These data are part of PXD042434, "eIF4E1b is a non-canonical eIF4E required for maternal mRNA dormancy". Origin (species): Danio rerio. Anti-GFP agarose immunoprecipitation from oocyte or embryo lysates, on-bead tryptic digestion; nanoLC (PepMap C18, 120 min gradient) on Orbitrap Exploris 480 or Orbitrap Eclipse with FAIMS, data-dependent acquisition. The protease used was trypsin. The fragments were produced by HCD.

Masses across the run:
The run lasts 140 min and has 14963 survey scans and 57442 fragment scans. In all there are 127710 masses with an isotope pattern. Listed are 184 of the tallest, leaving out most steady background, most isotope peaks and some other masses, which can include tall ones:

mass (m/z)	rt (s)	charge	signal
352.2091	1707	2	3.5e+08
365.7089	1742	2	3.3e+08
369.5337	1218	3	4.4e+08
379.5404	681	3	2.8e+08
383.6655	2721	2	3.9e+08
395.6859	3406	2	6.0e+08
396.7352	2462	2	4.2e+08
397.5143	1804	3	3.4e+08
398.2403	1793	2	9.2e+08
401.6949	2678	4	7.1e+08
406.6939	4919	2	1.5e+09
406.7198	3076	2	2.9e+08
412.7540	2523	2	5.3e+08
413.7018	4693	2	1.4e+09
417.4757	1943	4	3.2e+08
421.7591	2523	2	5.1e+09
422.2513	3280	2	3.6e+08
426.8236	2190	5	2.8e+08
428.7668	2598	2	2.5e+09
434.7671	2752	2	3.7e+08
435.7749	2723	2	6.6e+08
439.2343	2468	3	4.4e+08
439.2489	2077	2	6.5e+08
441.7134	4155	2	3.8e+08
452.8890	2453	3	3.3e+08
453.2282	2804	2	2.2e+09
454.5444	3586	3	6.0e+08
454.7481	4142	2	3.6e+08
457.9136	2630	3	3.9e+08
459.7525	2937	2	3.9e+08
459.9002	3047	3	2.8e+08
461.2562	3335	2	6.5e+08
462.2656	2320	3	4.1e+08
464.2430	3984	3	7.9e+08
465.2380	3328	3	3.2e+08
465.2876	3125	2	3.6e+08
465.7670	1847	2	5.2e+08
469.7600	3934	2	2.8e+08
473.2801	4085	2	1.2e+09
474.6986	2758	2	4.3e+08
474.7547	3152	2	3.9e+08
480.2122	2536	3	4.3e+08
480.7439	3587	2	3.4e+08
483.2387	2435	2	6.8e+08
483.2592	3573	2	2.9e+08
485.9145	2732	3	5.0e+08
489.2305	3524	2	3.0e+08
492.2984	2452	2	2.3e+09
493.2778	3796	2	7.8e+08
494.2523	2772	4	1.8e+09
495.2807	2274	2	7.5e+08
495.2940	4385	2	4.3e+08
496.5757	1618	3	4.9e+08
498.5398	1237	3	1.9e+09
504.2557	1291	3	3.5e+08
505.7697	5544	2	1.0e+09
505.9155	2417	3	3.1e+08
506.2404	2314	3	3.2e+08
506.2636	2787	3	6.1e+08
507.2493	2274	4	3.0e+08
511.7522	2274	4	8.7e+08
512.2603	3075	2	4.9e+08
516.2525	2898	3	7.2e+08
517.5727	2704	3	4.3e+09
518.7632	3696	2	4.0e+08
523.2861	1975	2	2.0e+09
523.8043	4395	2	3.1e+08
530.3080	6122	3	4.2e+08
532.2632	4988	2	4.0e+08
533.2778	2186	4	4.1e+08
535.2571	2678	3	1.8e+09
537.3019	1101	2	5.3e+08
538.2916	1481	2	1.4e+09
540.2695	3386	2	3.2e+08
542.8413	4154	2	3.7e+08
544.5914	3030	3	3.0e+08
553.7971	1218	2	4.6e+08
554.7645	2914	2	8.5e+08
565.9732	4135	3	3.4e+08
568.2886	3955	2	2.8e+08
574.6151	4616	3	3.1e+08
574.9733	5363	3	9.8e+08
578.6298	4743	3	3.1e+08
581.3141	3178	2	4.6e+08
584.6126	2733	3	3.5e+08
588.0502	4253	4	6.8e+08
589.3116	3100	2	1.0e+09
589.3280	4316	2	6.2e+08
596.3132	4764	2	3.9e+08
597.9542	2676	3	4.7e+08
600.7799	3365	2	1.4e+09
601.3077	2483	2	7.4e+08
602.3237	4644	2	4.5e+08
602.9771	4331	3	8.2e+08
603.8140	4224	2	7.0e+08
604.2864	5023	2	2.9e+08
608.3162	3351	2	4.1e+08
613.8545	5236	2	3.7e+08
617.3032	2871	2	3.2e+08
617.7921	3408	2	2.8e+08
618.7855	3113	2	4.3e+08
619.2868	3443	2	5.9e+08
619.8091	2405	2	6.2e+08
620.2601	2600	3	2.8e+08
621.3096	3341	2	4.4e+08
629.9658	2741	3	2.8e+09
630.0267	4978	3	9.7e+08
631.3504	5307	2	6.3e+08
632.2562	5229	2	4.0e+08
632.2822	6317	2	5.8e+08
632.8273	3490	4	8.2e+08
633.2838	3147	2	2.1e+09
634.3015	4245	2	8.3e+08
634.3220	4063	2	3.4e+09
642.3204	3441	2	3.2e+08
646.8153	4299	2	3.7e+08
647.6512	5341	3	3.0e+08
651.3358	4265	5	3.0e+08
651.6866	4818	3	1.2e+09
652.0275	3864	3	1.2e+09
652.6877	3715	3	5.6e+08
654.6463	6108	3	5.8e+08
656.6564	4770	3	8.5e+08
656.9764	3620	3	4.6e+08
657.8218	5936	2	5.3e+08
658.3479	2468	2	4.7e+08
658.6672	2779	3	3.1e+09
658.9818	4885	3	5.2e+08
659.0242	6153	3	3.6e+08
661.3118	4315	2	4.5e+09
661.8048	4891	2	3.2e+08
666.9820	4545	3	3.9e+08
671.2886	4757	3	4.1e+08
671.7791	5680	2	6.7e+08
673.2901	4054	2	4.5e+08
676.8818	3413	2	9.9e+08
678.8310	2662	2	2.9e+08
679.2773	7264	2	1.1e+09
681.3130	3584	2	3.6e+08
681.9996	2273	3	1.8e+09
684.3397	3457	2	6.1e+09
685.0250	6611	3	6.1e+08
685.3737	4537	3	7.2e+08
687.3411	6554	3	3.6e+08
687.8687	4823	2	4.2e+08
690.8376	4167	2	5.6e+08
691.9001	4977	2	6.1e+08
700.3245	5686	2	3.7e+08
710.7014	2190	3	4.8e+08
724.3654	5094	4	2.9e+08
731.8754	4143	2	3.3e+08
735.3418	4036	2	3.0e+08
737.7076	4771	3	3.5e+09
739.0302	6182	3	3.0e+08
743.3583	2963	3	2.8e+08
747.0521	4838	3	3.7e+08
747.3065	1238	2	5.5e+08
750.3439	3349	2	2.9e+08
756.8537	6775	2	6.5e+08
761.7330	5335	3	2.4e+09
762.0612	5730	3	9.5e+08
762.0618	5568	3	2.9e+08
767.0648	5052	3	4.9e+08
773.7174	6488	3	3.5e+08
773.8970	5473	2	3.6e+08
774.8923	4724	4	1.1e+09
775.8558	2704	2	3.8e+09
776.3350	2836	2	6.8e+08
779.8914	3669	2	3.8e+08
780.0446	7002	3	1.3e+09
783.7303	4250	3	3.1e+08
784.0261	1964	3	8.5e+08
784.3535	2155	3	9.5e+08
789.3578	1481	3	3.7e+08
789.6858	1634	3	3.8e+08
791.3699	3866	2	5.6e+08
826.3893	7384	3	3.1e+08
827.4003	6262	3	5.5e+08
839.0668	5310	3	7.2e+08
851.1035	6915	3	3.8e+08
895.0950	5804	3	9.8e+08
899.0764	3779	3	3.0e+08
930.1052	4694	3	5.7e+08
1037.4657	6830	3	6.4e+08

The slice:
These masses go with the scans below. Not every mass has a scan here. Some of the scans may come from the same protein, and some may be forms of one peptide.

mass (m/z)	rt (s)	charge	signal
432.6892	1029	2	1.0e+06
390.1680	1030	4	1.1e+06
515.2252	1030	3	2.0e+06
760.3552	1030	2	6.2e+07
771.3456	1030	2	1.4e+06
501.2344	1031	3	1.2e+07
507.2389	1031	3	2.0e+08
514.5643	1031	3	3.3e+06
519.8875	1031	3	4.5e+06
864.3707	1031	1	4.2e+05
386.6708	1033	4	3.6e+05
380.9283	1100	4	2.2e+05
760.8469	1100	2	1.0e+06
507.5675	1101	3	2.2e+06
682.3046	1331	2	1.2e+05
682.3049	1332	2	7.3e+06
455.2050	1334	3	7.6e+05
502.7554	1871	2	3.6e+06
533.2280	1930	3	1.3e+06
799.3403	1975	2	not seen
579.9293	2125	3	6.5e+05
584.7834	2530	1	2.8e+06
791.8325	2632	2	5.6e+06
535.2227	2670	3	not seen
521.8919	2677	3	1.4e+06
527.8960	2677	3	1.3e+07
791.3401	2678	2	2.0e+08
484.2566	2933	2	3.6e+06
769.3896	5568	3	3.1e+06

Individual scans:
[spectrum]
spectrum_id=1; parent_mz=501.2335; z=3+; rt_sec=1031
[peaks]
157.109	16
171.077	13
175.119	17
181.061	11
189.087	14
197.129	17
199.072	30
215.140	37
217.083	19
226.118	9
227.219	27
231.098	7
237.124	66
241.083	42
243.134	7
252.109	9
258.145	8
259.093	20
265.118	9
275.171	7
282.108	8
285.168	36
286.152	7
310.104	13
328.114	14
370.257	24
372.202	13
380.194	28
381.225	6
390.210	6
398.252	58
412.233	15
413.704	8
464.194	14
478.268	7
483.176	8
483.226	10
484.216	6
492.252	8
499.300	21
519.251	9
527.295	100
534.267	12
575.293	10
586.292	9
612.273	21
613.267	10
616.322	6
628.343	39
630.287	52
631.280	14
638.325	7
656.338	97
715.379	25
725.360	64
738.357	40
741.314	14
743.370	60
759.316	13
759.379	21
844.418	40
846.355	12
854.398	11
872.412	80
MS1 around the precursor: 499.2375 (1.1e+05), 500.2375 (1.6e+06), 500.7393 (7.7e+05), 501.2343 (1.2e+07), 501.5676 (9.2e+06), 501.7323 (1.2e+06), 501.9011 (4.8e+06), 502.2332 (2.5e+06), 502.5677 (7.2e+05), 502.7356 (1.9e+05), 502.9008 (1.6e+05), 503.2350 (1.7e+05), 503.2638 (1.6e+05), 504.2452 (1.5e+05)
Proposed peptides: unidentified

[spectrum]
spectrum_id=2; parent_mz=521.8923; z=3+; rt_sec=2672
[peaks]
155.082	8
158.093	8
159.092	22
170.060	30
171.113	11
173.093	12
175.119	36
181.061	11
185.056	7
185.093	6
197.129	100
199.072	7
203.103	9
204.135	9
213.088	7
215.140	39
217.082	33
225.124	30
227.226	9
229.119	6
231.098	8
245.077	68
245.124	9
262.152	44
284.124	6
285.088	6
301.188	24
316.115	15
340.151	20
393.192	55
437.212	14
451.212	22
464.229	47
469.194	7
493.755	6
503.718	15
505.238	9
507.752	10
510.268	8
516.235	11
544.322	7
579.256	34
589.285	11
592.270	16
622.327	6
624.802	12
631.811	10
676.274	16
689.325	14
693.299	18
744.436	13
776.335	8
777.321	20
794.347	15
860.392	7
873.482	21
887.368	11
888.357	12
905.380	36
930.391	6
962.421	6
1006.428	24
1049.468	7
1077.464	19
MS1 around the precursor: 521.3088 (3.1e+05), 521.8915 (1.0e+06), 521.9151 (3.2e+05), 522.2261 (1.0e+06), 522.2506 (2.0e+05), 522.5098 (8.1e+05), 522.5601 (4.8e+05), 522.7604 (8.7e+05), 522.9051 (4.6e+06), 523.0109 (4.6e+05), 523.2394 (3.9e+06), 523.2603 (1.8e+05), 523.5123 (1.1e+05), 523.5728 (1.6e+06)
Proposed peptides:
1) ELDEATE(-18.01)TNDAMSR - highly likely
Ions assigned: 155.082 is int. AT-H2O, 158.093 is y1-NH3, 173.093 is int. AT, 175.119 is y1, 185.093 is int. TE(-18.01)-CO, 213.088 is int. TE(-18.01), 215.140 is a2, 217.082 is int. DE-CO, 225.124 is b2-H2O, 229.119 is int. LD, 245.077 is int. DE, 245.124 is y2-NH3, 262.152 is y2, 284.124 is int. ATE(-18.01), 316.115 is int. DEA, 340.151 is b3-H2O, 393.192 is y3, 464.229 is y4, 469.194 is b4-H2O, 503.718 is y9^2+, 579.256 is y5, 676.274 is y6-NH3, 693.299 is y6, 776.335 is y7-H2O, 777.321 is y7-NH3, 794.347 is y7, 887.368 is y8-H2O, 888.357 is y8-NH3, 905.380 is y8, 1006.428 is y9, 1077.464 is y10

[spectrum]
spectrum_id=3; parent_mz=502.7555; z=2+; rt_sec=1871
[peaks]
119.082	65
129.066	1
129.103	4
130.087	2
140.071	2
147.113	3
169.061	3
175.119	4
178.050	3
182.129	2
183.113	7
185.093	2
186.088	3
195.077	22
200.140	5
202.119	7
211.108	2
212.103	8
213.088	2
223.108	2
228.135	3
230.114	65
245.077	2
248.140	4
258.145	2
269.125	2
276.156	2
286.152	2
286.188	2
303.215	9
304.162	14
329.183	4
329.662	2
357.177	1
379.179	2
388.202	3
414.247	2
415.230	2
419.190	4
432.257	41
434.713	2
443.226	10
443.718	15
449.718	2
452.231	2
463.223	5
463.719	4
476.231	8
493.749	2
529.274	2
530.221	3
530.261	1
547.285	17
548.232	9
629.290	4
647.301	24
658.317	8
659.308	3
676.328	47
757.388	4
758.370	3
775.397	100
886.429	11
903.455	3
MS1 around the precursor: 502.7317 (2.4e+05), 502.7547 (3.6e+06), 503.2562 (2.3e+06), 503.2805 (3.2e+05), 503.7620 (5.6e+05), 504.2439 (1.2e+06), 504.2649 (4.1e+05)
Proposed peptides:
1) TQVEDERK - almost certain
Ions assigned: 129.103 is y1-H2O, 130.087 is y1-NH3, 147.113 is y1, 200.140 is int. QV-CO, 202.119 is a2, 212.103 is b2-H2O, 213.088 is b2-NH3, 228.135 is int. QV, 230.114 is b2, 245.077 is int. ED, 286.152 is int. ER, 286.188 is y2-NH3, 303.215 is y2, 329.183 is b3, 329.662 is y5-H2O^2+, 357.177 is int. QVE, 388.202 is y6^2+, 414.247 is y3-H2O, 415.230 is y3-NH3, 432.257 is y3, 443.226 is y7-H2O^2+, 443.718 is y7-NH3^2+, 452.231 is y7^2+, 493.749 is precursor-H2O^2+, 529.274 is y4-H2O, 530.221 is int. EDER, 530.261 is y4-NH3, 547.285 is y4, 658.317 is y5-H2O, 659.308 is y5-NH3, 676.328 is y5, 757.388 is y6-H2O, 758.370 is y6-NH3, 775.397 is y6, 886.429 is y7-NH3, 903.455 is y7

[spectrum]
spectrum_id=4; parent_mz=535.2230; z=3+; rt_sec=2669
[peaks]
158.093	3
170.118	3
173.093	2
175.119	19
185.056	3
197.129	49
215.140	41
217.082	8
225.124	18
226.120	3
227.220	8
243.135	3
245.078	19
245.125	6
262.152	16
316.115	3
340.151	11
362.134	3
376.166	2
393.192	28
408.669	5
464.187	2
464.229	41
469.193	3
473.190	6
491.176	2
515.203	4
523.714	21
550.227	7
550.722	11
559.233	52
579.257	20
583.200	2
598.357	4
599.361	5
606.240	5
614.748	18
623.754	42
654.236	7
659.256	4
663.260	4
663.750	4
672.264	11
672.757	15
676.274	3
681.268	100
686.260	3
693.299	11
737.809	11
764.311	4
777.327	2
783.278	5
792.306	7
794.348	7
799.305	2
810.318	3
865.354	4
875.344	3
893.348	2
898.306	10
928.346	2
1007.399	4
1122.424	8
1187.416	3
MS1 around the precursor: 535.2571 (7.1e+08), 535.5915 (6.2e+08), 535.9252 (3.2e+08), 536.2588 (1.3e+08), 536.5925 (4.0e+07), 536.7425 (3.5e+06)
Proposed peptides: unidentified

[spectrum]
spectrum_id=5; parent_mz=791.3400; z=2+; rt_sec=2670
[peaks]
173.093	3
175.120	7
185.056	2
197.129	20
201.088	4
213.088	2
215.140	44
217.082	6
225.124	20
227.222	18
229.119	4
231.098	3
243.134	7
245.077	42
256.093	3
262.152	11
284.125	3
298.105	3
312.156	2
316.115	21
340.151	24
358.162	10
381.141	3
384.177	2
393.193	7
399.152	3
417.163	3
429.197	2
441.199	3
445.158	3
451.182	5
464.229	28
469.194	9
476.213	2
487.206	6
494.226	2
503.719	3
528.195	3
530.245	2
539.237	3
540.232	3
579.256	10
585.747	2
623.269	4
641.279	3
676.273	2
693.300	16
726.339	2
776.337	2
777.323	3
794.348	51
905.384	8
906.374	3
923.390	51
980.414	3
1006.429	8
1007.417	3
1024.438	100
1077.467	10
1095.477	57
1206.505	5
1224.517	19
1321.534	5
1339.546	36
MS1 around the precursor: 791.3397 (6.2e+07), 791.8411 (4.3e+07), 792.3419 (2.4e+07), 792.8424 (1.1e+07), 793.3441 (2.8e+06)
Relative to scan 2, the neutral mass is about 18.01 Da heavier. Recurring here: that scan's y1, y2, y3, y4, y5, y6 and y7. Shifted by that mass: scan 2's y8 to 923.390, y9 to 1024.438, y10 to 1095.477.
Proposed peptides:
1) ELDEATETNDAMSR - almost certain
Ions assigned: 173.093 is int. AT, 175.120 is y1, 201.088 is int. EA, 213.088 is int. TE-H2O, 215.140 is a2, 217.082 is int. DE-CO, 225.124 is b2-H2O, 229.119 is int. LD, 231.098 is int. TE, 243.134 is b2, 245.077 is int. DE, 262.152 is y2, 298.105 is int. DEA-H2O, 316.115 is int. DEA, 340.151 is b3-H2O, 358.162 is b3, 393.193 is y3, 417.163 is int. DEAT, 429.197 is int. LDEA, 464.229 is y4, 469.194 is b4-H2O, 487.206 is b4, 503.719 is y9-H2O^2+, 539.237 is y10-H2O^2+, 540.232 is b5-H2O, 579.256 is y5, 641.279 is b6-H2O, 676.273 is y6-NH3, 693.300 is y6, 776.337 is y7-H2O, 777.323 is y7-NH3, 794.348 is y7, 905.384 is y8-H2O, 923.390 is y8, 1006.429 is y9-H2O, 1007.417 is y9-NH3, 1024.438 is y9, 1077.467 is y10-H2O, 1095.477 is y10, 1206.505 is y11-H2O, 1224.517 is y11, 1321.534 is y12-H2O, 1339.546 is y12

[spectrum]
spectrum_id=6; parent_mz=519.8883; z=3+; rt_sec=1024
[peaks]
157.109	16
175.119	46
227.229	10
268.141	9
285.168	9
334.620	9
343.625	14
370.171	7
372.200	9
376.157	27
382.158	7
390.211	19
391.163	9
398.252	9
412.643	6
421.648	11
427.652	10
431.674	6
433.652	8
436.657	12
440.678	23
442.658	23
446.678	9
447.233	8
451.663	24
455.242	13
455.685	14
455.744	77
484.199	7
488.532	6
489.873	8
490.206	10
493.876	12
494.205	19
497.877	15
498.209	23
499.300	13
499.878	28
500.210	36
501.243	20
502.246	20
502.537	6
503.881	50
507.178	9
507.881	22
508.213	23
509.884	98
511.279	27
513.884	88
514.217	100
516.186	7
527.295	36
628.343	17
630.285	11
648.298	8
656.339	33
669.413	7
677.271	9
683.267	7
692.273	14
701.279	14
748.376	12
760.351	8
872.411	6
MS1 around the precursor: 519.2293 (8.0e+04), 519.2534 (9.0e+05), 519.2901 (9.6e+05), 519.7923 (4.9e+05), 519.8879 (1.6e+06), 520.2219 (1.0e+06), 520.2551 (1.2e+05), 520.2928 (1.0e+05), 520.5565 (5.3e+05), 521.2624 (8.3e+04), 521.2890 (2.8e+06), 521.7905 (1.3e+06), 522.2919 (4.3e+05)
Proposed peptides:
1) RQLEESEEESQR, carrying a calcium ion in place of two protons (+37.947 Da) at an undetermined site - highly likely
Ions assigned: 157.109 is y1-H2O, 175.119 is y1, 268.141 is b2-NH3, 285.168 is b2, 334.620 is y5-H2O^2+, 343.625 is y5^2+, 372.200 is y3-H2O, 390.211 is y3, 398.252 is b3, 442.658 is y7-H2O^2+, 451.663 is y7^2+, 499.300 is a4, 507.178 is y8-H2O^2+, 513.884 is precursor-H2O^3+, 514.217 is precursor-NH3^3+, 516.186 is y8^2+, 527.295 is b4, 628.343 is a5, 656.339 is b5, 683.267 is b11-H2O^2+, 692.273 is b11^2+, 701.279 is y11^2+, 872.411 is b7

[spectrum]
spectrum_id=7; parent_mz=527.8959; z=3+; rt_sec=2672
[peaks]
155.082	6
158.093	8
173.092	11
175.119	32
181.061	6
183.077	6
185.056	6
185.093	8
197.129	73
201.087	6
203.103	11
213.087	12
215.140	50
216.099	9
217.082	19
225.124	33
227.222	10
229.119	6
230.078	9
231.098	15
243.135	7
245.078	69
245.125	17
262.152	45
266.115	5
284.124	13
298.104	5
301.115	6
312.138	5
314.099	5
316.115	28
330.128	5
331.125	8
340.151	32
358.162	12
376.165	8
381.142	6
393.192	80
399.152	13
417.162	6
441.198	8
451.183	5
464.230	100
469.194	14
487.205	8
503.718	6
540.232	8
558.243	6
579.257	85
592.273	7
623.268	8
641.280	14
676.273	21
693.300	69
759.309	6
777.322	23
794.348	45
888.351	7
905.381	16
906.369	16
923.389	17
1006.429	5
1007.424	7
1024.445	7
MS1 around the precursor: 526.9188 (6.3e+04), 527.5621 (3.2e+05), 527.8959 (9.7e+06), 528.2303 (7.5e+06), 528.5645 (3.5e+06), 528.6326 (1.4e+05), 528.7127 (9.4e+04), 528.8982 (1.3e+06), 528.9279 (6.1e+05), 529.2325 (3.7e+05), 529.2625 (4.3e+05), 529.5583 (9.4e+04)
Same neutral mass as scan 5, at another charge and at about the same time. Shared peaks include scan 5's y2, y3, y4, y5, y6, y7, y8 and y9.
Proposed peptides:
1) ELDEATETNDAMSR - almost certain
Ions assigned: 155.082 is int. AT-H2O, 158.093 is y1-NH3, 173.092 is int. AT, 175.119 is y1, 183.077 is int. EA-H2O, 201.087 is int. EA, 203.103 is int. TE-CO, 213.087 is int. TE-H2O, 215.140 is a2, 216.099 is int. TN, 217.082 is int. DE-CO, 225.124 is b2-H2O, 229.119 is int. LD, 230.078 is int. ND, 231.098 is int. TE, 243.135 is b2, 245.078 is int. DE, 245.125 is y2-NH3, 262.152 is y2, 298.104 is int. DEA-H2O, 301.115 is int. NDA, 316.115 is int. DEA, 331.125 is int. TND, 340.151 is b3-H2O, 358.162 is b3, 376.165 is y3-NH3, 393.192 is y3, 417.162 is int. DEAT, 464.230 is y4, 469.194 is b4-H2O, 487.205 is b4, 503.718 is y9-H2O^2+, 540.232 is b5-H2O, 558.243 is b5, 579.257 is y5, 641.280 is b6-H2O, 676.273 is y6-NH3, 693.300 is y6, 777.322 is y7-NH3, 794.348 is y7, 905.381 is y8-H2O, 906.369 is y8-NH3, 923.389 is y8, 1006.429 is y9-H2O, 1024.445 is y9

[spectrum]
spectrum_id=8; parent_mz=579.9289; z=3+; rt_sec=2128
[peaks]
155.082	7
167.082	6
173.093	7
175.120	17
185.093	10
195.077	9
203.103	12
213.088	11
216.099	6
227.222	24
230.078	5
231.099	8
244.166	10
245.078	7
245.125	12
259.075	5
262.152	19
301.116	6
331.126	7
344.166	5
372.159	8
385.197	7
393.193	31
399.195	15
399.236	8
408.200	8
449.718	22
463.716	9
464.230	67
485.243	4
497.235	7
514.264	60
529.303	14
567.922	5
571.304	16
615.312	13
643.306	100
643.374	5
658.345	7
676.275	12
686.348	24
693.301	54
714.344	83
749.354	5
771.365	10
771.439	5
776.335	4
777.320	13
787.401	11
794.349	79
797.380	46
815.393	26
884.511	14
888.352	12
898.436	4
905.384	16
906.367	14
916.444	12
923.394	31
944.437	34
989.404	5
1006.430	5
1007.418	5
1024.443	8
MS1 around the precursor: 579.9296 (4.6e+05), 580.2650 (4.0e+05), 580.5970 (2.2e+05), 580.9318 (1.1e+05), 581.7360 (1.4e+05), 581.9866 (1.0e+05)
Against scan 7, this peptide measures about 156.10 Da heavier. Recurring here: that scan's y1, y2, y3, y4, y6, y7, y8 and y9. Moved by the same mass: that scan's b2 to 399.236 (b3 here), b3 to 514.264 (b4 here), b4 to 643.306 (b5 here), b5 to 714.344 (b6 here).
Proposed peptides:
1) RELDEATETNDAMSR - almost certain
Ions assigned: 155.082 is int. AT-H2O, 173.093 is int. AT, 175.120 is y1, 203.103 is int. TE-CO, 213.088 is int. TE-H2O, 216.099 is int. TN, 230.078 is int. ND, 231.099 is int. TE, 245.078 is int. DE, 245.125 is y2-NH3, 262.152 is y2, 301.116 is int. NDA, 331.126 is int. TND, 393.193 is y3, 399.195 is b7-H2O^2+, 399.236 is b3, 408.200 is b7^2+, 463.716 is b8-H2O^2+, 464.230 is y4, 497.235 is b4-NH3, 514.264 is b4, 615.312 is a5, 643.306 is b5, 676.275 is y6-NH3, 686.348 is a6, 693.301 is y6, 714.344 is b6, 776.335 is y7-H2O, 777.320 is y7-NH3, 787.401 is a7, 794.349 is y7, 797.380 is b7-H2O, 815.393 is b7, 905.384 is y8-H2O, 906.367 is y8-NH3, 916.444 is a8, 923.394 is y8, 944.437 is b8, 1006.430 is y9-H2O, 1007.418 is y9-NH3, 1024.443 is y9

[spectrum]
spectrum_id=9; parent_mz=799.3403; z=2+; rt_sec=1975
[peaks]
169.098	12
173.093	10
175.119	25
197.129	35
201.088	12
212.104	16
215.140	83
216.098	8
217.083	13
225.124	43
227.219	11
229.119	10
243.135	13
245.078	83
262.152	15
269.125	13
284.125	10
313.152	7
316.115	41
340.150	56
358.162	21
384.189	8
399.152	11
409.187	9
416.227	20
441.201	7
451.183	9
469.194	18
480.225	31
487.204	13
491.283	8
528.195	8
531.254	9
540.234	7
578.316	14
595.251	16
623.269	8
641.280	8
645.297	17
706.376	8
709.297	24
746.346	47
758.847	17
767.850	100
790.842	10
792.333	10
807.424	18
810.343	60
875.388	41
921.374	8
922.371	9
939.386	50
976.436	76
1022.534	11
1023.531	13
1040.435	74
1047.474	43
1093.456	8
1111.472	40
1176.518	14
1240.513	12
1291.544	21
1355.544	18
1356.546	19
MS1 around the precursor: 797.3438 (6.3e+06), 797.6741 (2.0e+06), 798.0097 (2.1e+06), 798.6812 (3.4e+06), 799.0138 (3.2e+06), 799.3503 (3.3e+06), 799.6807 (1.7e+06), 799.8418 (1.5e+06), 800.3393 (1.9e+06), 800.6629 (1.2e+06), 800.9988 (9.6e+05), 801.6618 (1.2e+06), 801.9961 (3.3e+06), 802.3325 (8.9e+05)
Compared with scan 7, the neutral mass is about 16.00 Da heavier. The peaks in common include scan 7's b2, b3, b4, y1 and y2. Moved by the same mass: that scan's y3 to 409.187, y4 to 480.225, y5 to 595.251, y6 to 709.297, y7 to 810.343.
Proposed peptides:
1) ELDEATETNDAM(+15.99)SR - almost certain
Ions assigned: 173.093 is int. AT, 175.119 is y1, 201.088 is int. EA, 215.140 is a2, 216.098 is int. TN, 217.083 is int. DE-CO, 225.124 is b2-H2O, 229.119 is int. LD, 243.135 is b2, 245.078 is int. DE, 262.152 is y2, 316.115 is int. DEA, 340.150 is b3-H2O, 358.162 is b3, 409.187 is y3, 416.227 is y4-CH4SO, 469.194 is b4-H2O, 480.225 is y4, 487.204 is b4, 531.254 is y5-CH4SO, 540.234 is b5-H2O, 595.251 is y5, 641.280 is b6-H2O, 645.297 is y6-CH4SO, 709.297 is y6, 746.346 is y7-CH4SO, 792.333 is y7-H2O, 810.343 is y7, 875.388 is y8-CH4SO, 921.374 is y8-H2O, 922.371 is y8-H2O isotope, 939.386 is y8, 976.436 is y9-CH4SO, 1040.435 is y9, 1047.474 is y10-CH4SO, 1093.456 is y10-H2O, 1111.472 is y10, 1176.518 is y11-CH4SO, 1240.513 is y11, 1291.544 is y12-CH4SO, 1355.544 is y12, 1356.546 is y12 isotope

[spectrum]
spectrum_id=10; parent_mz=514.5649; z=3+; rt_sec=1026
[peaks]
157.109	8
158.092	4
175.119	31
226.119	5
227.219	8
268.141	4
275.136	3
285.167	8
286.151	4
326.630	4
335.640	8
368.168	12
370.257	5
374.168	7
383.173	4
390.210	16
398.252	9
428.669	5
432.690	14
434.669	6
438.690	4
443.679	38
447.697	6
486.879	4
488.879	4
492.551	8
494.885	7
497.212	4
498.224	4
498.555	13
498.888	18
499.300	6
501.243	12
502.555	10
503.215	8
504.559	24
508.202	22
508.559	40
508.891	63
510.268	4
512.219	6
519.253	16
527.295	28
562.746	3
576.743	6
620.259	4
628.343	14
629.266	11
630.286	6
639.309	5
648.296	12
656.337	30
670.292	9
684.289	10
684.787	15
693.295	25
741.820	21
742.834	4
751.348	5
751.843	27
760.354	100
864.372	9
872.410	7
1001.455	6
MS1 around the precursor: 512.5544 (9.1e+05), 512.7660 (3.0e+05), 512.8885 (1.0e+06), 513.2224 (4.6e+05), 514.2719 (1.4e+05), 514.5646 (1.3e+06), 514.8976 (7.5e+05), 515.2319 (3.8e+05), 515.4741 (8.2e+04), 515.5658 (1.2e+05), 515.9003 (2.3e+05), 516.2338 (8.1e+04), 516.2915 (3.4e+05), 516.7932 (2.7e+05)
Against scan 6, this peptide measures about 15.97 Da lighter. The peaks in common include that scan's b2, b3, b4, y1 and y3. Moved by the same mass, divided by the ion's charge: that scan's b11^2+ to 684.289, y8^2+ to 508.202, y11^2+ to 693.295.
Proposed peptides:
1) RQLEESEEESQR with a sodium ion in place of a proton (+21.982 Da); the site is not settled - highly likely
Ions assigned: 157.109 is y1-H2O, 158.092 is y1-NH3, 175.119 is y1, 268.141 is b2-NH3, 285.167 is b2, 286.151 is y2-NH3, 370.257 is a3, 390.210 is y3, 398.252 is b3, 432.690 is y7^2+, 447.697 is b7^2+, 499.300 is a4, 501.243 is y4-H2O, 503.215 is b8-H2O^2+, 508.202 is y8^2+, 508.559 is precursor-H2O^3+, 508.891 is precursor-NH3^3+, 510.268 is b4-NH3, 512.219 is b8^2+, 519.253 is y4, 527.295 is b4, 576.743 is b9^2+, 620.259 is b10^2+, 629.266 is y10^2+, 630.286 is y5-H2O, 648.296 is y5, 684.289 is b11^2+, 684.787 is y11-NH3^2+, 693.295 is y11^2+, 864.372 is y7

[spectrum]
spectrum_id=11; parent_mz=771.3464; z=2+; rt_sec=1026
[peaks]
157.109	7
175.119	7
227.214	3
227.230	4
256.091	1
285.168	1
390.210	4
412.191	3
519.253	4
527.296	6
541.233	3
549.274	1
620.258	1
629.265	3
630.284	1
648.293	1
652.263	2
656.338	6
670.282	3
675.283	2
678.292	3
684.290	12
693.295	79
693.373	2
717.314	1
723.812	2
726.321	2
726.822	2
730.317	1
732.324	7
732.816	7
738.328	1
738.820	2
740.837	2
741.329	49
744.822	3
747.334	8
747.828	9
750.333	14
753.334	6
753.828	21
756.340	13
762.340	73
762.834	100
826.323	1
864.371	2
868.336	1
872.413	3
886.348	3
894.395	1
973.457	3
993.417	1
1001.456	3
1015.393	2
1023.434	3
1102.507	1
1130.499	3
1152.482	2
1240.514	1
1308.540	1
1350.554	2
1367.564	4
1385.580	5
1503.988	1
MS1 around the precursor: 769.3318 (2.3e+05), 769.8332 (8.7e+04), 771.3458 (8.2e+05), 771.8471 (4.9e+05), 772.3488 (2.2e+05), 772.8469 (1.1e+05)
Same neutral mass as scan 10, at another charge and at about the same time. A modification may sit on another residue here, which would move the fragments between the two sites. Recurring here: scan 10's b4, b10^2+, b11^2+, y1, y3, y4, y10^2+ and y11^2+.
Proposed peptides:
1) RQLEESEEESQR and a sodium ion in place of a proton (+21.982 Da), position not fixed by the fragments - highly likely
Ions assigned: 157.109 is y1-H2O, 175.119 is y1, 285.168 is b2, 390.210 is y3, 519.253 is y4, 527.296 is b4, 620.258 is b10^2+, 629.265 is y10^2+, 652.263 is y5-H2O, 656.338 is b5, 670.282 is y5, 675.283 is b11-H2O^2+, 684.290 is b11^2+, 693.295 is y11^2+, 762.340 is precursor-H2O^2+, 762.834 is precursor-NH3^2+, 868.336 is y7-H2O, 872.413 is b7, 886.348 is y7, 1015.393 is y8, 1023.434 is b8, 1152.482 is b9, 1350.554 is b11-NH3, 1367.564 is b11, 1385.580 is y11

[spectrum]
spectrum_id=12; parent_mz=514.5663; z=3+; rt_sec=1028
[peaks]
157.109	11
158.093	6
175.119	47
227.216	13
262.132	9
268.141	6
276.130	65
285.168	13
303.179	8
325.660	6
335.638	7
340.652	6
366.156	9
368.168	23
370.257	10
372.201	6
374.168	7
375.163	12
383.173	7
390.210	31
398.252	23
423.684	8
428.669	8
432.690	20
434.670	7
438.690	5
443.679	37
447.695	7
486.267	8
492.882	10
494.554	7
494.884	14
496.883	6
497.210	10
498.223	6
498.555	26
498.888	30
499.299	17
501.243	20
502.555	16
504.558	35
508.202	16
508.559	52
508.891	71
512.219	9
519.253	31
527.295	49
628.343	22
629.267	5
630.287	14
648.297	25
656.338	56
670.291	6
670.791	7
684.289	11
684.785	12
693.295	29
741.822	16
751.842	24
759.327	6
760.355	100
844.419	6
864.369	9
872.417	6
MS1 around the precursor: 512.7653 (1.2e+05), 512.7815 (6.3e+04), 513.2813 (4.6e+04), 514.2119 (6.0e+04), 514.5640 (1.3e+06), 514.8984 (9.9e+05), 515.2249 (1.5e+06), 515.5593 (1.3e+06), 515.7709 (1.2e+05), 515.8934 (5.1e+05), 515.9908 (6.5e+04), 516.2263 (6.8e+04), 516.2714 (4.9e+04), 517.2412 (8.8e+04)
Proposed peptides: no reliable match

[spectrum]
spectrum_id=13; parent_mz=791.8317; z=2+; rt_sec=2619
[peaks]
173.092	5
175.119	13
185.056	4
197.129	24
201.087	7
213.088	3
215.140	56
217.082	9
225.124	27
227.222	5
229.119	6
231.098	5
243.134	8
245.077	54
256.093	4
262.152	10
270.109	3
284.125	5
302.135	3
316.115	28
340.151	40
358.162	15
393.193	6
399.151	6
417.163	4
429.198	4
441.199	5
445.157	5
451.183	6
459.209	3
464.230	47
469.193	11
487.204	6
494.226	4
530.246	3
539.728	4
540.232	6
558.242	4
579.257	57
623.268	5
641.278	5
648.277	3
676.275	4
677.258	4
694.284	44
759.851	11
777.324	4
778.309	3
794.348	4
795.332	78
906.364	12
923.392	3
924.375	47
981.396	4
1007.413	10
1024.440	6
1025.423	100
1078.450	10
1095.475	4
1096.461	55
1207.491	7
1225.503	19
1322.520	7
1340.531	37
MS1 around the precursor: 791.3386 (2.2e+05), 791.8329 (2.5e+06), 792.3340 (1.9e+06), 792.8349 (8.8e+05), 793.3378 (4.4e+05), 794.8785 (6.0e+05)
Relative to scan 7, this peptide measures about 0.98 Da heavier. The peaks in common include scan 7's b3, b4, b5, y1, y2, y3, y4 and y5. Moved by the same mass: scan 7's y6 to 694.284, y7 to 795.332, y8 to 924.375, y9 to 1025.423.
Proposed peptides:
1) ELDEATETN(+0.98)DAMSR - almost certain
Ions assigned: 173.092 is int. AT, 175.119 is y1, 201.087 is int. EA, 213.088 is int. TE-H2O, 215.140 is a2, 217.082 is int. TN(+0.98), 225.124 is b2-H2O, 229.119 is int. LD, 231.098 is int. TE, 243.134 is b2, 245.077 is int. DE, 262.152 is y2, 284.125 is int. EAT-H2O, 302.135 is int. EAT, 316.115 is int. DEA, 340.151 is b3-H2O, 358.162 is b3, 393.193 is y3, 417.163 is int. DEAT, 429.198 is int. LDEA, 459.209 is a4, 464.230 is y4, 469.193 is b4-H2O, 487.204 is b4, 530.246 is a5, 539.728 is y10-H2O^2+, 540.232 is b5-H2O, 558.242 is b5, 579.257 is y5, 641.278 is b6-H2O, 676.275 is y6-H2O, 677.258 is y6-NH3, 694.284 is y6, 777.324 is y7-H2O, 778.309 is y7-NH3, 795.332 is y7, 906.364 is y8-H2O, 924.375 is y8, 1007.413 is y9-H2O, 1025.423 is y9, 1078.450 is y10-H2O, 1096.461 is y10, 1207.491 is y11-H2O, 1225.503 is y11, 1322.520 is y12-H2O, 1340.531 is y12

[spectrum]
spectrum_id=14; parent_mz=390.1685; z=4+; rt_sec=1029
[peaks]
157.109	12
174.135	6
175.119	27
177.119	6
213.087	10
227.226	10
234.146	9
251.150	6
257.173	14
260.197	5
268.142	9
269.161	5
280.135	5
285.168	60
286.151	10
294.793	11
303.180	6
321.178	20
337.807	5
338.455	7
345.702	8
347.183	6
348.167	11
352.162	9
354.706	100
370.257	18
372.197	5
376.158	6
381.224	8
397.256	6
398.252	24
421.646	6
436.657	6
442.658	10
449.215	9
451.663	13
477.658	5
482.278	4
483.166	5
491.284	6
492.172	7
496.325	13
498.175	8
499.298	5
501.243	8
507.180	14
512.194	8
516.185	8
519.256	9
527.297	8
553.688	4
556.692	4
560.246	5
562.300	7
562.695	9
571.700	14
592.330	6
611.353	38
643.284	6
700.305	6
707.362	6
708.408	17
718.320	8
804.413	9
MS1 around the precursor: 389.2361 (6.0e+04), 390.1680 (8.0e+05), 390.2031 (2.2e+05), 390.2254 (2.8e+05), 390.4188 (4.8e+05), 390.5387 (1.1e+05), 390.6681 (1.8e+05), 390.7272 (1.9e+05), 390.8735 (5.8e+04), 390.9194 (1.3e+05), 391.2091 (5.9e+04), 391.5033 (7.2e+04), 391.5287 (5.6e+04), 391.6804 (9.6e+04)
The same neutral mass as scan 6, in a different charge state and at about the same time. A modification may sit on another residue here, which would move the fragments between the two sites. The peaks in common include scan 6's b2, b3, b4, y1, y7^2+ and y8^2+.
Proposed peptides:
1) RQLEESEEESQR with a calcium ion in place of two protons (+37.947 Da); the site is not settled - highly likely
Ions assigned: 157.109 is y1-H2O, 175.119 is y1, 257.173 is a2, 268.142 is b2-NH3, 285.168 is b2, 286.151 is y2-NH3, 303.180 is y2, 370.257 is a3, 372.197 is y3-H2O, 381.224 is b3-NH3, 398.252 is b3, 442.658 is y7-H2O^2+, 451.663 is y7^2+, 499.298 is a4, 501.243 is y4-H2O, 507.180 is y8-H2O^2+, 516.185 is y8^2+, 519.256 is y4, 527.297 is b4, 571.700 is y9-H2O^2+

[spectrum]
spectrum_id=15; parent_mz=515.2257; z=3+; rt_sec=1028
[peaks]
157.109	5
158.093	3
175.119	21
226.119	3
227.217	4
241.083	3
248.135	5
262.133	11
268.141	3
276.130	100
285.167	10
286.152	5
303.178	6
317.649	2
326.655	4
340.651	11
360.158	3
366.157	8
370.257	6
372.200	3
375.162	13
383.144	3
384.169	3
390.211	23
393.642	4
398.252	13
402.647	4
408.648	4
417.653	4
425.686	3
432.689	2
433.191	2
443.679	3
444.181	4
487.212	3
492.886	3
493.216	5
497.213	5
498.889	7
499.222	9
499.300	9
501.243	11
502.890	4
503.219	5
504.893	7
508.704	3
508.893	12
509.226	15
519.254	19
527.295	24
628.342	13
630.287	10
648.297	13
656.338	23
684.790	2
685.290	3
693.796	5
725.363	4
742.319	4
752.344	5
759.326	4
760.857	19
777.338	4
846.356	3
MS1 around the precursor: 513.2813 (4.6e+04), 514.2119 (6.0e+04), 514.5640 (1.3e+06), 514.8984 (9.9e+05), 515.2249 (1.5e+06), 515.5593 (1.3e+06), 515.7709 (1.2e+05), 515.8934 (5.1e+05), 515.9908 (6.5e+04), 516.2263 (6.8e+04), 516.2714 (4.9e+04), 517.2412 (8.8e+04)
Against scan 11, this peptide measures about 1.98 Da heavier. Recurring here: that scan's b2, y1, y3 and y4.
Proposed peptides:
1) RQLEESEEESQR and an aluminium ion in place of three protons (+23.958 Da), position not fixed by the fragments - highly likely
Ions assigned: 157.109 is y1-H2O, 158.093 is y1-NH3, 175.119 is y1, 268.141 is b2-NH3, 276.130 is b4^2+, 285.167 is b2, 286.152 is y2-NH3, 303.178 is y2, 340.651 is b5^2+, 370.257 is a3, 372.200 is y3-H2O, 375.162 is b6-H2O^2+, 384.169 is b6^2+, 390.211 is y3, 398.252 is b3, 432.689 is y7^2+, 433.191 is y7^2+ isotope, 497.213 is y8^2+, 501.243 is y4-H2O, 509.226 is precursor-H2O^3+, 519.254 is y4, 630.287 is y5-H2O, 648.297 is y5, 759.326 is y6-H2O, 777.338 is y6, 846.356 is y7-H2O

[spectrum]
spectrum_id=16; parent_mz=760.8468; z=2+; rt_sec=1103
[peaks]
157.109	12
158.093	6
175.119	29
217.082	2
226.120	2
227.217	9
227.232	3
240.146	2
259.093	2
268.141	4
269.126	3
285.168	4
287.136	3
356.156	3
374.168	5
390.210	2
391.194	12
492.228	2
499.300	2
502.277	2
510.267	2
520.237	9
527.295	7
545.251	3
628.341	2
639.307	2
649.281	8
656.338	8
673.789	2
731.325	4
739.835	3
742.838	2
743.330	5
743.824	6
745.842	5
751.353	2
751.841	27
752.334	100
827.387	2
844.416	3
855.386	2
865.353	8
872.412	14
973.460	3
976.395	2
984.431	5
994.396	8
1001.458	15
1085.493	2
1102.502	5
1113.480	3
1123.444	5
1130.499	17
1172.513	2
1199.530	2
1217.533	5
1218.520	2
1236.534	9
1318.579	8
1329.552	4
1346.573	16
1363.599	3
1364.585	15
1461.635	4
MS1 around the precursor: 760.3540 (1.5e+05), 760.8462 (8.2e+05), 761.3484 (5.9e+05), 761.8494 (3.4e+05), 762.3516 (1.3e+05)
Relative to scan 10, this peptide measures about 20.99 Da lighter. Shared peaks include scan 10's b2, b4 and y1. Moved by the same mass, divided by the ion's charge: that scan's b11^2+ to 673.789.
Proposed peptides:
1) RQLEESEEESQ(+0.98)R - almost certain
Ions assigned: 157.109 is y1-H2O, 158.093 is y1-NH3, 175.119 is y1, 217.082 is int. ES, 259.093 is int. EE, 268.141 is b2-NH3, 285.168 is b2, 287.136 is y2-NH3, 374.168 is y3-NH3, 391.194 is y3, 492.228 is b8-H2O^2+, 499.300 is a4, 510.267 is b4-NH3, 520.237 is y4, 527.295 is b4, 628.341 is a5, 639.307 is b5-NH3, 649.281 is y5, 656.338 is b5, 673.789 is b11^2+, 751.841 is precursor-H2O^2+, 752.334 is precursor-NH3^2+, 844.416 is a7, 855.386 is b7-NH3, 865.353 is y7, 872.412 is b7, 973.460 is a8, 976.395 is y8-H2O, 984.431 is b8-NH3, 994.396 is y8, 1001.458 is b8, 1102.502 is a9, 1113.480 is b9-NH3, 1123.444 is y9, 1130.499 is b9, 1199.530 is b10-H2O, 1217.533 is b10, 1218.520 is y10-H2O, 1236.534 is y10, 1318.579 is a11, 1329.552 is b11-NH3, 1346.573 is b11, 1364.585 is y11

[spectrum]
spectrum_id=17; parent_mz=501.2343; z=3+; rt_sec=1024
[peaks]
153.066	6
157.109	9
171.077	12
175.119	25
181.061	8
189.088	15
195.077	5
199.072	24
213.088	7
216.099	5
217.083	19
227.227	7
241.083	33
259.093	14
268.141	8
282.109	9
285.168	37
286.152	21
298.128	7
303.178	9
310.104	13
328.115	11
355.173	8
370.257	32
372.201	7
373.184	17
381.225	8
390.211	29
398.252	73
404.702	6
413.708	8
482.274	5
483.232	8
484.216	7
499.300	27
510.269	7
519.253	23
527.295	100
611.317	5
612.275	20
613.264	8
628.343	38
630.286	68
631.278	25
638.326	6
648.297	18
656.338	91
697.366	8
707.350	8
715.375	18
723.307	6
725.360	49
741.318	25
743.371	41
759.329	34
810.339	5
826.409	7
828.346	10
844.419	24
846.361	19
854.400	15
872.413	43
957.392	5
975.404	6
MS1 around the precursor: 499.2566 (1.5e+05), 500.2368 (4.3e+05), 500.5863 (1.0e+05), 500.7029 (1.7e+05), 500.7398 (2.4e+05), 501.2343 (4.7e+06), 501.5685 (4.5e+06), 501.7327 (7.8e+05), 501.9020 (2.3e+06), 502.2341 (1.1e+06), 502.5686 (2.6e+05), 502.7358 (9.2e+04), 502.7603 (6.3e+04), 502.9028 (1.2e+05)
Proposed peptides:
1) RQLEESEEE(-18.01)SQR - about even
2) RQLEESEE(-18.01)ESQR - less likely
3) RQLEESEEES(-18.01)QR - less likely
The fragments leave the site open.
Ions assigned (best match): 157.109 is y1-H2O, 171.077 is int. E(-18.01)S-CO, 175.119 is y1, 181.061 is int. E(-18.01)S-H2O, 189.088 is int. ES-CO, 199.072 is int. E(-18.01)S, 213.088 is int. EE(-18.01)-CO, 216.099 is int. SQ, 217.083 is int. ES, 241.083 is int. EE(-18.01), 259.093 is int. EE, 268.141 is b2-NH3, 285.168 is b2, 286.152 is y2-NH3, 303.178 is y2, 310.104 is int. EE(-18.01)S-H2O, 328.115 is int. EE(-18.01)S, 370.257 is a3, 372.201 is y3-H2O, 373.184 is y3-NH3, 381.225 is b3-NH3, 390.211 is y3, 398.252 is b3, 483.232 is y4-H2O, 484.216 is y4-NH3, 499.300 is a4, 510.269 is b4-NH3, 527.295 is b4, 612.275 is y5-H2O, 613.264 is y5-NH3, 628.343 is a5, 630.286 is y5, 638.326 is b5-H2O, 656.338 is b5, 715.375 is a6, 725.360 is b6-H2O, 741.318 is y6-H2O, 743.371 is b6, 759.329 is y6, 828.346 is y7-H2O, 844.419 is a7, 846.361 is y7, 854.400 is b7-H2O, 872.413 is b7, 957.392 is y8-H2O, 975.404 is y8

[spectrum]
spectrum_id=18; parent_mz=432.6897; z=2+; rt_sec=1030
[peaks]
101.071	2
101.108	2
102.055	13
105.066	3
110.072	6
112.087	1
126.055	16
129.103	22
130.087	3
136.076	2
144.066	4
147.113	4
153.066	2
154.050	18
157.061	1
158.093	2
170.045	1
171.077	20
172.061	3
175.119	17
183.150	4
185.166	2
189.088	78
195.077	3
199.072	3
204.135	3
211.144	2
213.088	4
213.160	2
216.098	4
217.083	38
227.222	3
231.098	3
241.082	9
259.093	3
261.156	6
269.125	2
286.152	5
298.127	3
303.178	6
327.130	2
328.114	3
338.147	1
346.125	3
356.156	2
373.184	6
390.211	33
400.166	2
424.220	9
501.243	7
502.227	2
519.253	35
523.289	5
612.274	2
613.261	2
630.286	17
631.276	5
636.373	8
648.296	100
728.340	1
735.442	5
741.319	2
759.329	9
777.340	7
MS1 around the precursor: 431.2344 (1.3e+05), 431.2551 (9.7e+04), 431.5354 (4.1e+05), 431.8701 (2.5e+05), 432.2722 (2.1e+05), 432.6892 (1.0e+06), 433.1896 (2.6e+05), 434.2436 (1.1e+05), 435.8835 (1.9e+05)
Against scan 10, the neutral mass is about 677.31 Da lighter. The peaks in common include scan 10's y1, y3, y4 and y5.
Proposed peptides:
1) SEEESQR - almost certain
Ions assigned: 101.071 is imm Q, 102.055 is imm E, 112.087 is imm R-NH3, 158.093 is y1-NH3, 175.119 is y1, 189.088 is a2, 199.072 is b2-H2O, 216.098 is int. SQ, 217.083 is b2, 231.098 is int. EE-CO, 241.082 is int. EE-H2O, 259.093 is int. EE, 286.152 is y2-NH3, 303.178 is y2, 328.114 is b3-H2O, 346.125 is b3, 373.184 is y3-NH3, 390.211 is y3, 501.243 is y4-H2O, 502.227 is y4-NH3, 519.253 is y4, 630.286 is y5-H2O, 631.276 is y5-NH3, 648.296 is y5, 759.329 is y6-H2O, 777.340 is y6
Apparently also in the isolation window: KVIVYGGK (2+, m/z 432.27): 147.113 is y1, 204.135 is y2, 261.156 is y3, 424.220 is y4, 523.289 is y5, 636.373 is y6, 735.442 is y7

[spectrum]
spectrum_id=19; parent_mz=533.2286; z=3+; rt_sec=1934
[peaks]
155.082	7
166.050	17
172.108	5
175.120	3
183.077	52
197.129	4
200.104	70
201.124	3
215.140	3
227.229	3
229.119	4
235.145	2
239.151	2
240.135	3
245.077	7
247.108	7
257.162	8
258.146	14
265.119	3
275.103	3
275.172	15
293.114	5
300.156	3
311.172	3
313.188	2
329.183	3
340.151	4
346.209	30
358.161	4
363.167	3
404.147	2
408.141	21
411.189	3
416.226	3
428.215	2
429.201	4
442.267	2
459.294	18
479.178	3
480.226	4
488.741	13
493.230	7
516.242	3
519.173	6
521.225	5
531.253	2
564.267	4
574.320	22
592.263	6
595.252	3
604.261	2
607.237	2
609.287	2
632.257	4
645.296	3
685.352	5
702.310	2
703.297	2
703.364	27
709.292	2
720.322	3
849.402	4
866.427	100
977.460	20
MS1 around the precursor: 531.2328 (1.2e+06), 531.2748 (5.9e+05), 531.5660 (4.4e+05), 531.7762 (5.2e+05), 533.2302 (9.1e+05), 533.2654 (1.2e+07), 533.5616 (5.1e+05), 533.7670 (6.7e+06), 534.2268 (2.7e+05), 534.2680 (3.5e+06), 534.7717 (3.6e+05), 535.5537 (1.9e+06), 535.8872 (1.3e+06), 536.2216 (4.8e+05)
Same neutral mass as scan 9, at another charge. The peaks in common include that scan's b3, y1, y4, y5 and y6.
Proposed peptides:
1) ELDEATETNDAM(+15.99)SR - highly likely
2) ELDAETETNDAM(+15.99)SR - less likely
Two adjacent residues could be the other way round.
Ions assigned (best match): 175.120 is y1, 215.140 is a2, 340.151 is b3-H2O, 358.161 is b3, 416.226 is y4-CH4SO, 480.226 is y4, 531.253 is y5-CH4SO, 595.252 is y5, 645.296 is y6-CH4SO, 709.292 is y6
Apparently also in the isolation window: AQYEDIAQK (2+, m/z 533.27): 200.104 is b2, 275.172 is y2, 346.209 is y3, 363.167 is b3, 459.294 is y4, 574.320 is y5, 607.237 is b5, 703.364 is y6, 720.322 is b6, 866.427 is y7

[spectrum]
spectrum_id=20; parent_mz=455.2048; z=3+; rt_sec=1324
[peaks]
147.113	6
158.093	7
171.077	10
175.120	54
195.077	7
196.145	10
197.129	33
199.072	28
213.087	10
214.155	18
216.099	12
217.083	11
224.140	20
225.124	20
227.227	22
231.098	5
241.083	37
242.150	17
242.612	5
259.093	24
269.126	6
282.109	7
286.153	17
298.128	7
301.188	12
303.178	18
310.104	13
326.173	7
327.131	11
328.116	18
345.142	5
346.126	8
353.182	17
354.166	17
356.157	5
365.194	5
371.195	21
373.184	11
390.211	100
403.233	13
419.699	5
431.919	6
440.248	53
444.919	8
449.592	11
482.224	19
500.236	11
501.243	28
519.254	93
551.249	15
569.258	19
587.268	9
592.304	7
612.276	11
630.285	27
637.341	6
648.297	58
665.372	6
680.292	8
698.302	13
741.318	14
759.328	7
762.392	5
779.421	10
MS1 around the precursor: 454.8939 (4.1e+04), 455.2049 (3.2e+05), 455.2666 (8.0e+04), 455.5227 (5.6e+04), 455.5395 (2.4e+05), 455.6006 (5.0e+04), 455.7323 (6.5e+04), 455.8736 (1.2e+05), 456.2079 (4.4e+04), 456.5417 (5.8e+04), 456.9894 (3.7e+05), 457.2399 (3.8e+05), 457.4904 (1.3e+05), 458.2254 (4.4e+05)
Against scan 18, this peptide measures about 499.23 Da heavier. The peaks in common include scan 18's y1, y2, y3, y4 and y5.
Proposed peptides:
1) QLEESEEESQR - almost certain
Ions assigned: 158.093 is y1-NH3, 175.120 is y1, 199.072 is int. ES-H2O, 214.155 is a2, 216.099 is int. SQ, 217.083 is int. ES, 224.140 is b2-H2O, 225.124 is b2-NH3, 231.098 is int. EE-CO, 241.083 is int. EE-H2O, 242.150 is b2, 259.093 is int. EE, 286.153 is y2-NH3, 303.178 is y2, 327.131 is int. ESQ-H2O, 328.116 is int. EES-H2O, 345.142 is int. ESQ, 346.126 is int. EES, 353.182 is b3-H2O, 354.166 is b3-NH3, 371.195 is b3, 373.184 is y3-NH3, 390.211 is y3, 482.224 is b4-H2O, 500.236 is b4, 501.243 is y4-H2O, 519.254 is y4, 569.258 is b5-H2O, 587.268 is b5, 630.285 is y5-H2O, 648.297 is y5, 698.302 is b6-H2O, 759.328 is y6-H2O

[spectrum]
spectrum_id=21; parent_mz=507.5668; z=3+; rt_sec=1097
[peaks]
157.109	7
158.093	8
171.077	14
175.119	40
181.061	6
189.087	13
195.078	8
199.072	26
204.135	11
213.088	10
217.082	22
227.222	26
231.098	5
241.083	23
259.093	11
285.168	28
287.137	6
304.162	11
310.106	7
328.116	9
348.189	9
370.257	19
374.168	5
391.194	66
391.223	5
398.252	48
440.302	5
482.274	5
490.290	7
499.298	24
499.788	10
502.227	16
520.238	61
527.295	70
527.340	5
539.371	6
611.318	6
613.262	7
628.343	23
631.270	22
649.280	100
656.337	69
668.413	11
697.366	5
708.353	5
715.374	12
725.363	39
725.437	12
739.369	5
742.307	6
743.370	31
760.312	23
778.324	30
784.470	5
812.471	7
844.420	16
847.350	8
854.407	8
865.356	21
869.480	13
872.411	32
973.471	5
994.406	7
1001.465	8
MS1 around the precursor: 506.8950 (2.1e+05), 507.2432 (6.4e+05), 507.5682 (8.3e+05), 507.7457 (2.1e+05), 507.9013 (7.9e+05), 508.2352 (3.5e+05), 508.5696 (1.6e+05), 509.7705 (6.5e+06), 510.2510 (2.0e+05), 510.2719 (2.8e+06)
The same neutral mass as scan 16, in a different charge state and at about the same time. Recurring here: scan 16's b7, b8, y1, y3, y4, y5, y7 and y8.
Proposed peptides:
1) RQLEESEEESQ(+0.98)R - almost certain
Ions assigned: 157.109 is y1-H2O, 158.093 is y1-NH3, 175.119 is y1, 189.087 is int. ES-CO, 199.072 is int. ES-H2O, 217.082 is int. ES, 231.098 is int. EE-CO, 241.083 is int. EE-H2O, 259.093 is int. EE, 285.168 is b2, 287.137 is y2-NH3, 304.162 is y2, 370.257 is a3, 374.168 is y3-NH3, 391.194 is y3, 398.252 is b3, 499.298 is a4, 502.227 is y4-H2O, 520.238 is y4, 527.295 is b4, 628.343 is a5, 631.270 is y5-H2O, 649.280 is y5, 656.337 is b5, 715.374 is a6, 725.363 is b6-H2O, 743.370 is b6, 760.312 is y6-H2O, 778.324 is y6, 844.420 is a7, 847.350 is y7-H2O, 854.407 is b7-H2O, 865.356 is y7, 872.411 is b7, 994.406 is y8, 1001.465 is b8

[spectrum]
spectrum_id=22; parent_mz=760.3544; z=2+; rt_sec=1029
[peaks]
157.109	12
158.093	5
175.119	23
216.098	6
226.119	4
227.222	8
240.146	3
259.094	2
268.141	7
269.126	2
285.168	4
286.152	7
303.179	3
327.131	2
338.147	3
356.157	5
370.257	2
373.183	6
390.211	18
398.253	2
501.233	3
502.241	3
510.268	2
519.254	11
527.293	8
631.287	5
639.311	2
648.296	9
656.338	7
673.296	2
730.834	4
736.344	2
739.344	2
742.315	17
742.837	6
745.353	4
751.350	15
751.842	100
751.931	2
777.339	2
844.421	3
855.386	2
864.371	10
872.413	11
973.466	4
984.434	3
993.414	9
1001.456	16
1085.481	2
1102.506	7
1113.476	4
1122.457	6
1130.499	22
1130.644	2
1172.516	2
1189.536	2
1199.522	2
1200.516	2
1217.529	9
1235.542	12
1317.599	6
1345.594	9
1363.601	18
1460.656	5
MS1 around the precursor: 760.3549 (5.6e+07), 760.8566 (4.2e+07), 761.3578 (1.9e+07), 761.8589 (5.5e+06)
Relative to scan 21, the neutral mass is about 0.98 Da lighter. Shared peaks include that scan's b2, b3, b4, b5, b7, b8 and y1. Moved by the same mass: that scan's y2 to 303.179, y3 to 390.211, y4 to 519.254, y5 to 648.296, y6 to 777.339.
Proposed peptides:
1) RQLEESEEESQR - almost certain
Ions assigned: 157.109 is y1-H2O, 158.093 is y1-NH3, 175.119 is y1, 216.098 is int. SQ, 259.094 is int. EE, 268.141 is b2-NH3, 285.168 is b2, 286.152 is y2-NH3, 303.179 is y2, 370.257 is a3, 373.183 is y3-NH3, 390.211 is y3, 398.253 is b3, 501.233 is b8^2+, 510.268 is b4-NH3, 519.254 is y4, 527.293 is b4, 639.311 is b5-NH3, 648.296 is y5, 656.338 is b5, 673.296 is b11^2+, 751.350 is precursor-H2O^2+, 751.842 is precursor-NH3^2+, 777.339 is y6, 844.421 is a7, 855.386 is b7-NH3, 864.371 is y7, 872.413 is b7, 973.466 is a8, 984.434 is b8-NH3, 993.414 is y8, 1001.456 is b8, 1102.506 is a9, 1113.476 is b9-NH3, 1122.457 is y9, 1130.499 is b9, 1189.536 is a10, 1199.522 is b10-H2O, 1200.516 is b10-NH3, 1217.529 is b10, 1235.542 is y10, 1317.599 is a11, 1345.594 is b11, 1363.601 is y11

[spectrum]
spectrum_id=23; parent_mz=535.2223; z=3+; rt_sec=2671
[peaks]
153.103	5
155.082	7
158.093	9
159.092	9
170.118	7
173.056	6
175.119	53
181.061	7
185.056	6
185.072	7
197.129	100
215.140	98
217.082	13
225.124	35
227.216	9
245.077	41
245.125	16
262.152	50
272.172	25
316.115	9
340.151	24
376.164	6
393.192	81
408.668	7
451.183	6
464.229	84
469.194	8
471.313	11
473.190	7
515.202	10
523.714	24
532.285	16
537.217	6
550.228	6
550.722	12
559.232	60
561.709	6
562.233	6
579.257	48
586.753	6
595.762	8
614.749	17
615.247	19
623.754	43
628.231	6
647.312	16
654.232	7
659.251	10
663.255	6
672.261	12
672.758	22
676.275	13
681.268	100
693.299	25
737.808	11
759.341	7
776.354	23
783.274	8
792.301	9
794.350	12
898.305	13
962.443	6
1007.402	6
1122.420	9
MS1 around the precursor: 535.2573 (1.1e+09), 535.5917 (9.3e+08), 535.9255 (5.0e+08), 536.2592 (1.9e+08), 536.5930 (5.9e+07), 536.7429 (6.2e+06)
Compared with scan 7, this peptide measures about 21.98 Da heavier. Shared peaks include that scan's y1, y2, y3, y4, y5, y6 and y7.
Proposed peptides:
1) ELDEATETNDAMSR, carrying a sodium ion in place of a proton (+21.982 Da) at an undetermined site - highly likely
Ions assigned: 158.093 is y1-NH3, 175.119 is y1, 215.140 is a2, 217.082 is int. DE-CO, 225.124 is b2-H2O, 245.077 is int. DE, 245.125 is y2-NH3, 262.152 is y2, 316.115 is int. DEA, 340.151 is b3-H2O, 376.164 is y3-NH3, 393.192 is y3, 464.229 is y4, 469.194 is b4-H2O, 473.190 is y8^2+, 515.202 is y9-NH3^2+, 523.714 is y9^2+, 550.228 is y10-H2O^2+, 550.722 is y10-NH3^2+, 559.232 is y10^2+, 562.233 is y5-NH3, 579.257 is y5, 614.749 is y11-H2O^2+, 615.247 is y11-H2O^2+ isotope, 623.754 is y11^2+, 672.261 is y12-H2O^2+, 672.758 is y12-NH3^2+, 676.275 is y6-NH3, 681.268 is y12^2+, 693.299 is y6, 737.808 is y13^2+, 792.301 is b7-H2O, 794.350 is y7, 1007.402 is b9-H2O, 1122.420 is b10-H2O

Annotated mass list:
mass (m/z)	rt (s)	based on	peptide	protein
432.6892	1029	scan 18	SEEESQR	myh11a
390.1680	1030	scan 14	RQLEESEEESQR with a calcium ion in place of two protons (+37.947 Da) (unlocalised)	myh11a
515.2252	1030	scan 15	RQLEESEEESQR with an aluminium ion in place of three protons (+23.958 Da) (unlocalised)	myh11a
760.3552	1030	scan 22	RQLEESEEESQR	myh11a
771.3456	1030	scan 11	RQLEESEEESQR, carrying a sodium ion in place of a proton (+21.982 Da) at an undetermined site	myh11a
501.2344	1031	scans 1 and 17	RQLEESEEE(-18.01)SQR (site uncertain)	myh11a
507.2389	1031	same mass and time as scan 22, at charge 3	RQLEESEEESQR	myh11a
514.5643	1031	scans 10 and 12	RQLEESEEESQR with a sodium ion in place of a proton (+21.982 Da); the site is not settled	myh11a
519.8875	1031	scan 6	RQLEESEEESQR and a calcium ion in place of two protons (+37.947 Da), position not fixed by the fragments	myh11a
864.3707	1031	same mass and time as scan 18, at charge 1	SEEESQR	myh11a
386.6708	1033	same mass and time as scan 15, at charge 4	RQLEESEEESQR and an aluminium ion in place of three protons (+23.958 Da), position not fixed by the fragments	myh11a
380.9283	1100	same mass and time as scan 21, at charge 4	RQLEESEEESQ(+0.98)R	myh11a
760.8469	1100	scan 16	RQLEESEEESQ(+0.98)R	myh11a
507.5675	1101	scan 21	RQLEESEEESQ(+0.98)R	myh11a
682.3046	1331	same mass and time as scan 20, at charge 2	QLEESEEESQR	myh11a
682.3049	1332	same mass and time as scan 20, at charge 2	QLEESEEESQR	myh11a
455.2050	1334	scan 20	QLEESEEESQR	myh11a
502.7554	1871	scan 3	TQVEDERK	myh11a
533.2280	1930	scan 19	ELDEATETNDAM(+15.99)SR	myh11a
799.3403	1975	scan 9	ELDEATETNDAM(+15.99)SR	myh11a
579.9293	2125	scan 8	RELDEATETNDAMSR	myh11a
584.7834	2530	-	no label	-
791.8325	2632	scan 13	ELDEATETN(+0.98)DAMSR	myh11a
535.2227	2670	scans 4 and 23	ELDEATETNDAMSR and a sodium ion in place of a proton (+21.982 Da), position not fixed by the fragments	myh11a
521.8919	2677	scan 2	ELDEATE(-18.01)TNDAMSR	myh11a
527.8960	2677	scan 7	ELDEATETNDAMSR	myh11a
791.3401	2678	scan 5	ELDEATETNDAMSR	myh11a
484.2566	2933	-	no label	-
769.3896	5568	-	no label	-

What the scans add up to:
- Scans 2, 3, 5, 6, 7, 8, 9, 10, 11, 13, 14, 15, 16, 17, 18, 19, 20, 21, 22 and 23: 6 peptides of Myosin-11a isoform X1 (myh11a, A0A8M9QFE6). These scans cover residues 1863-1870, 1891-1902 and 1912-1926 of its 1983 residues.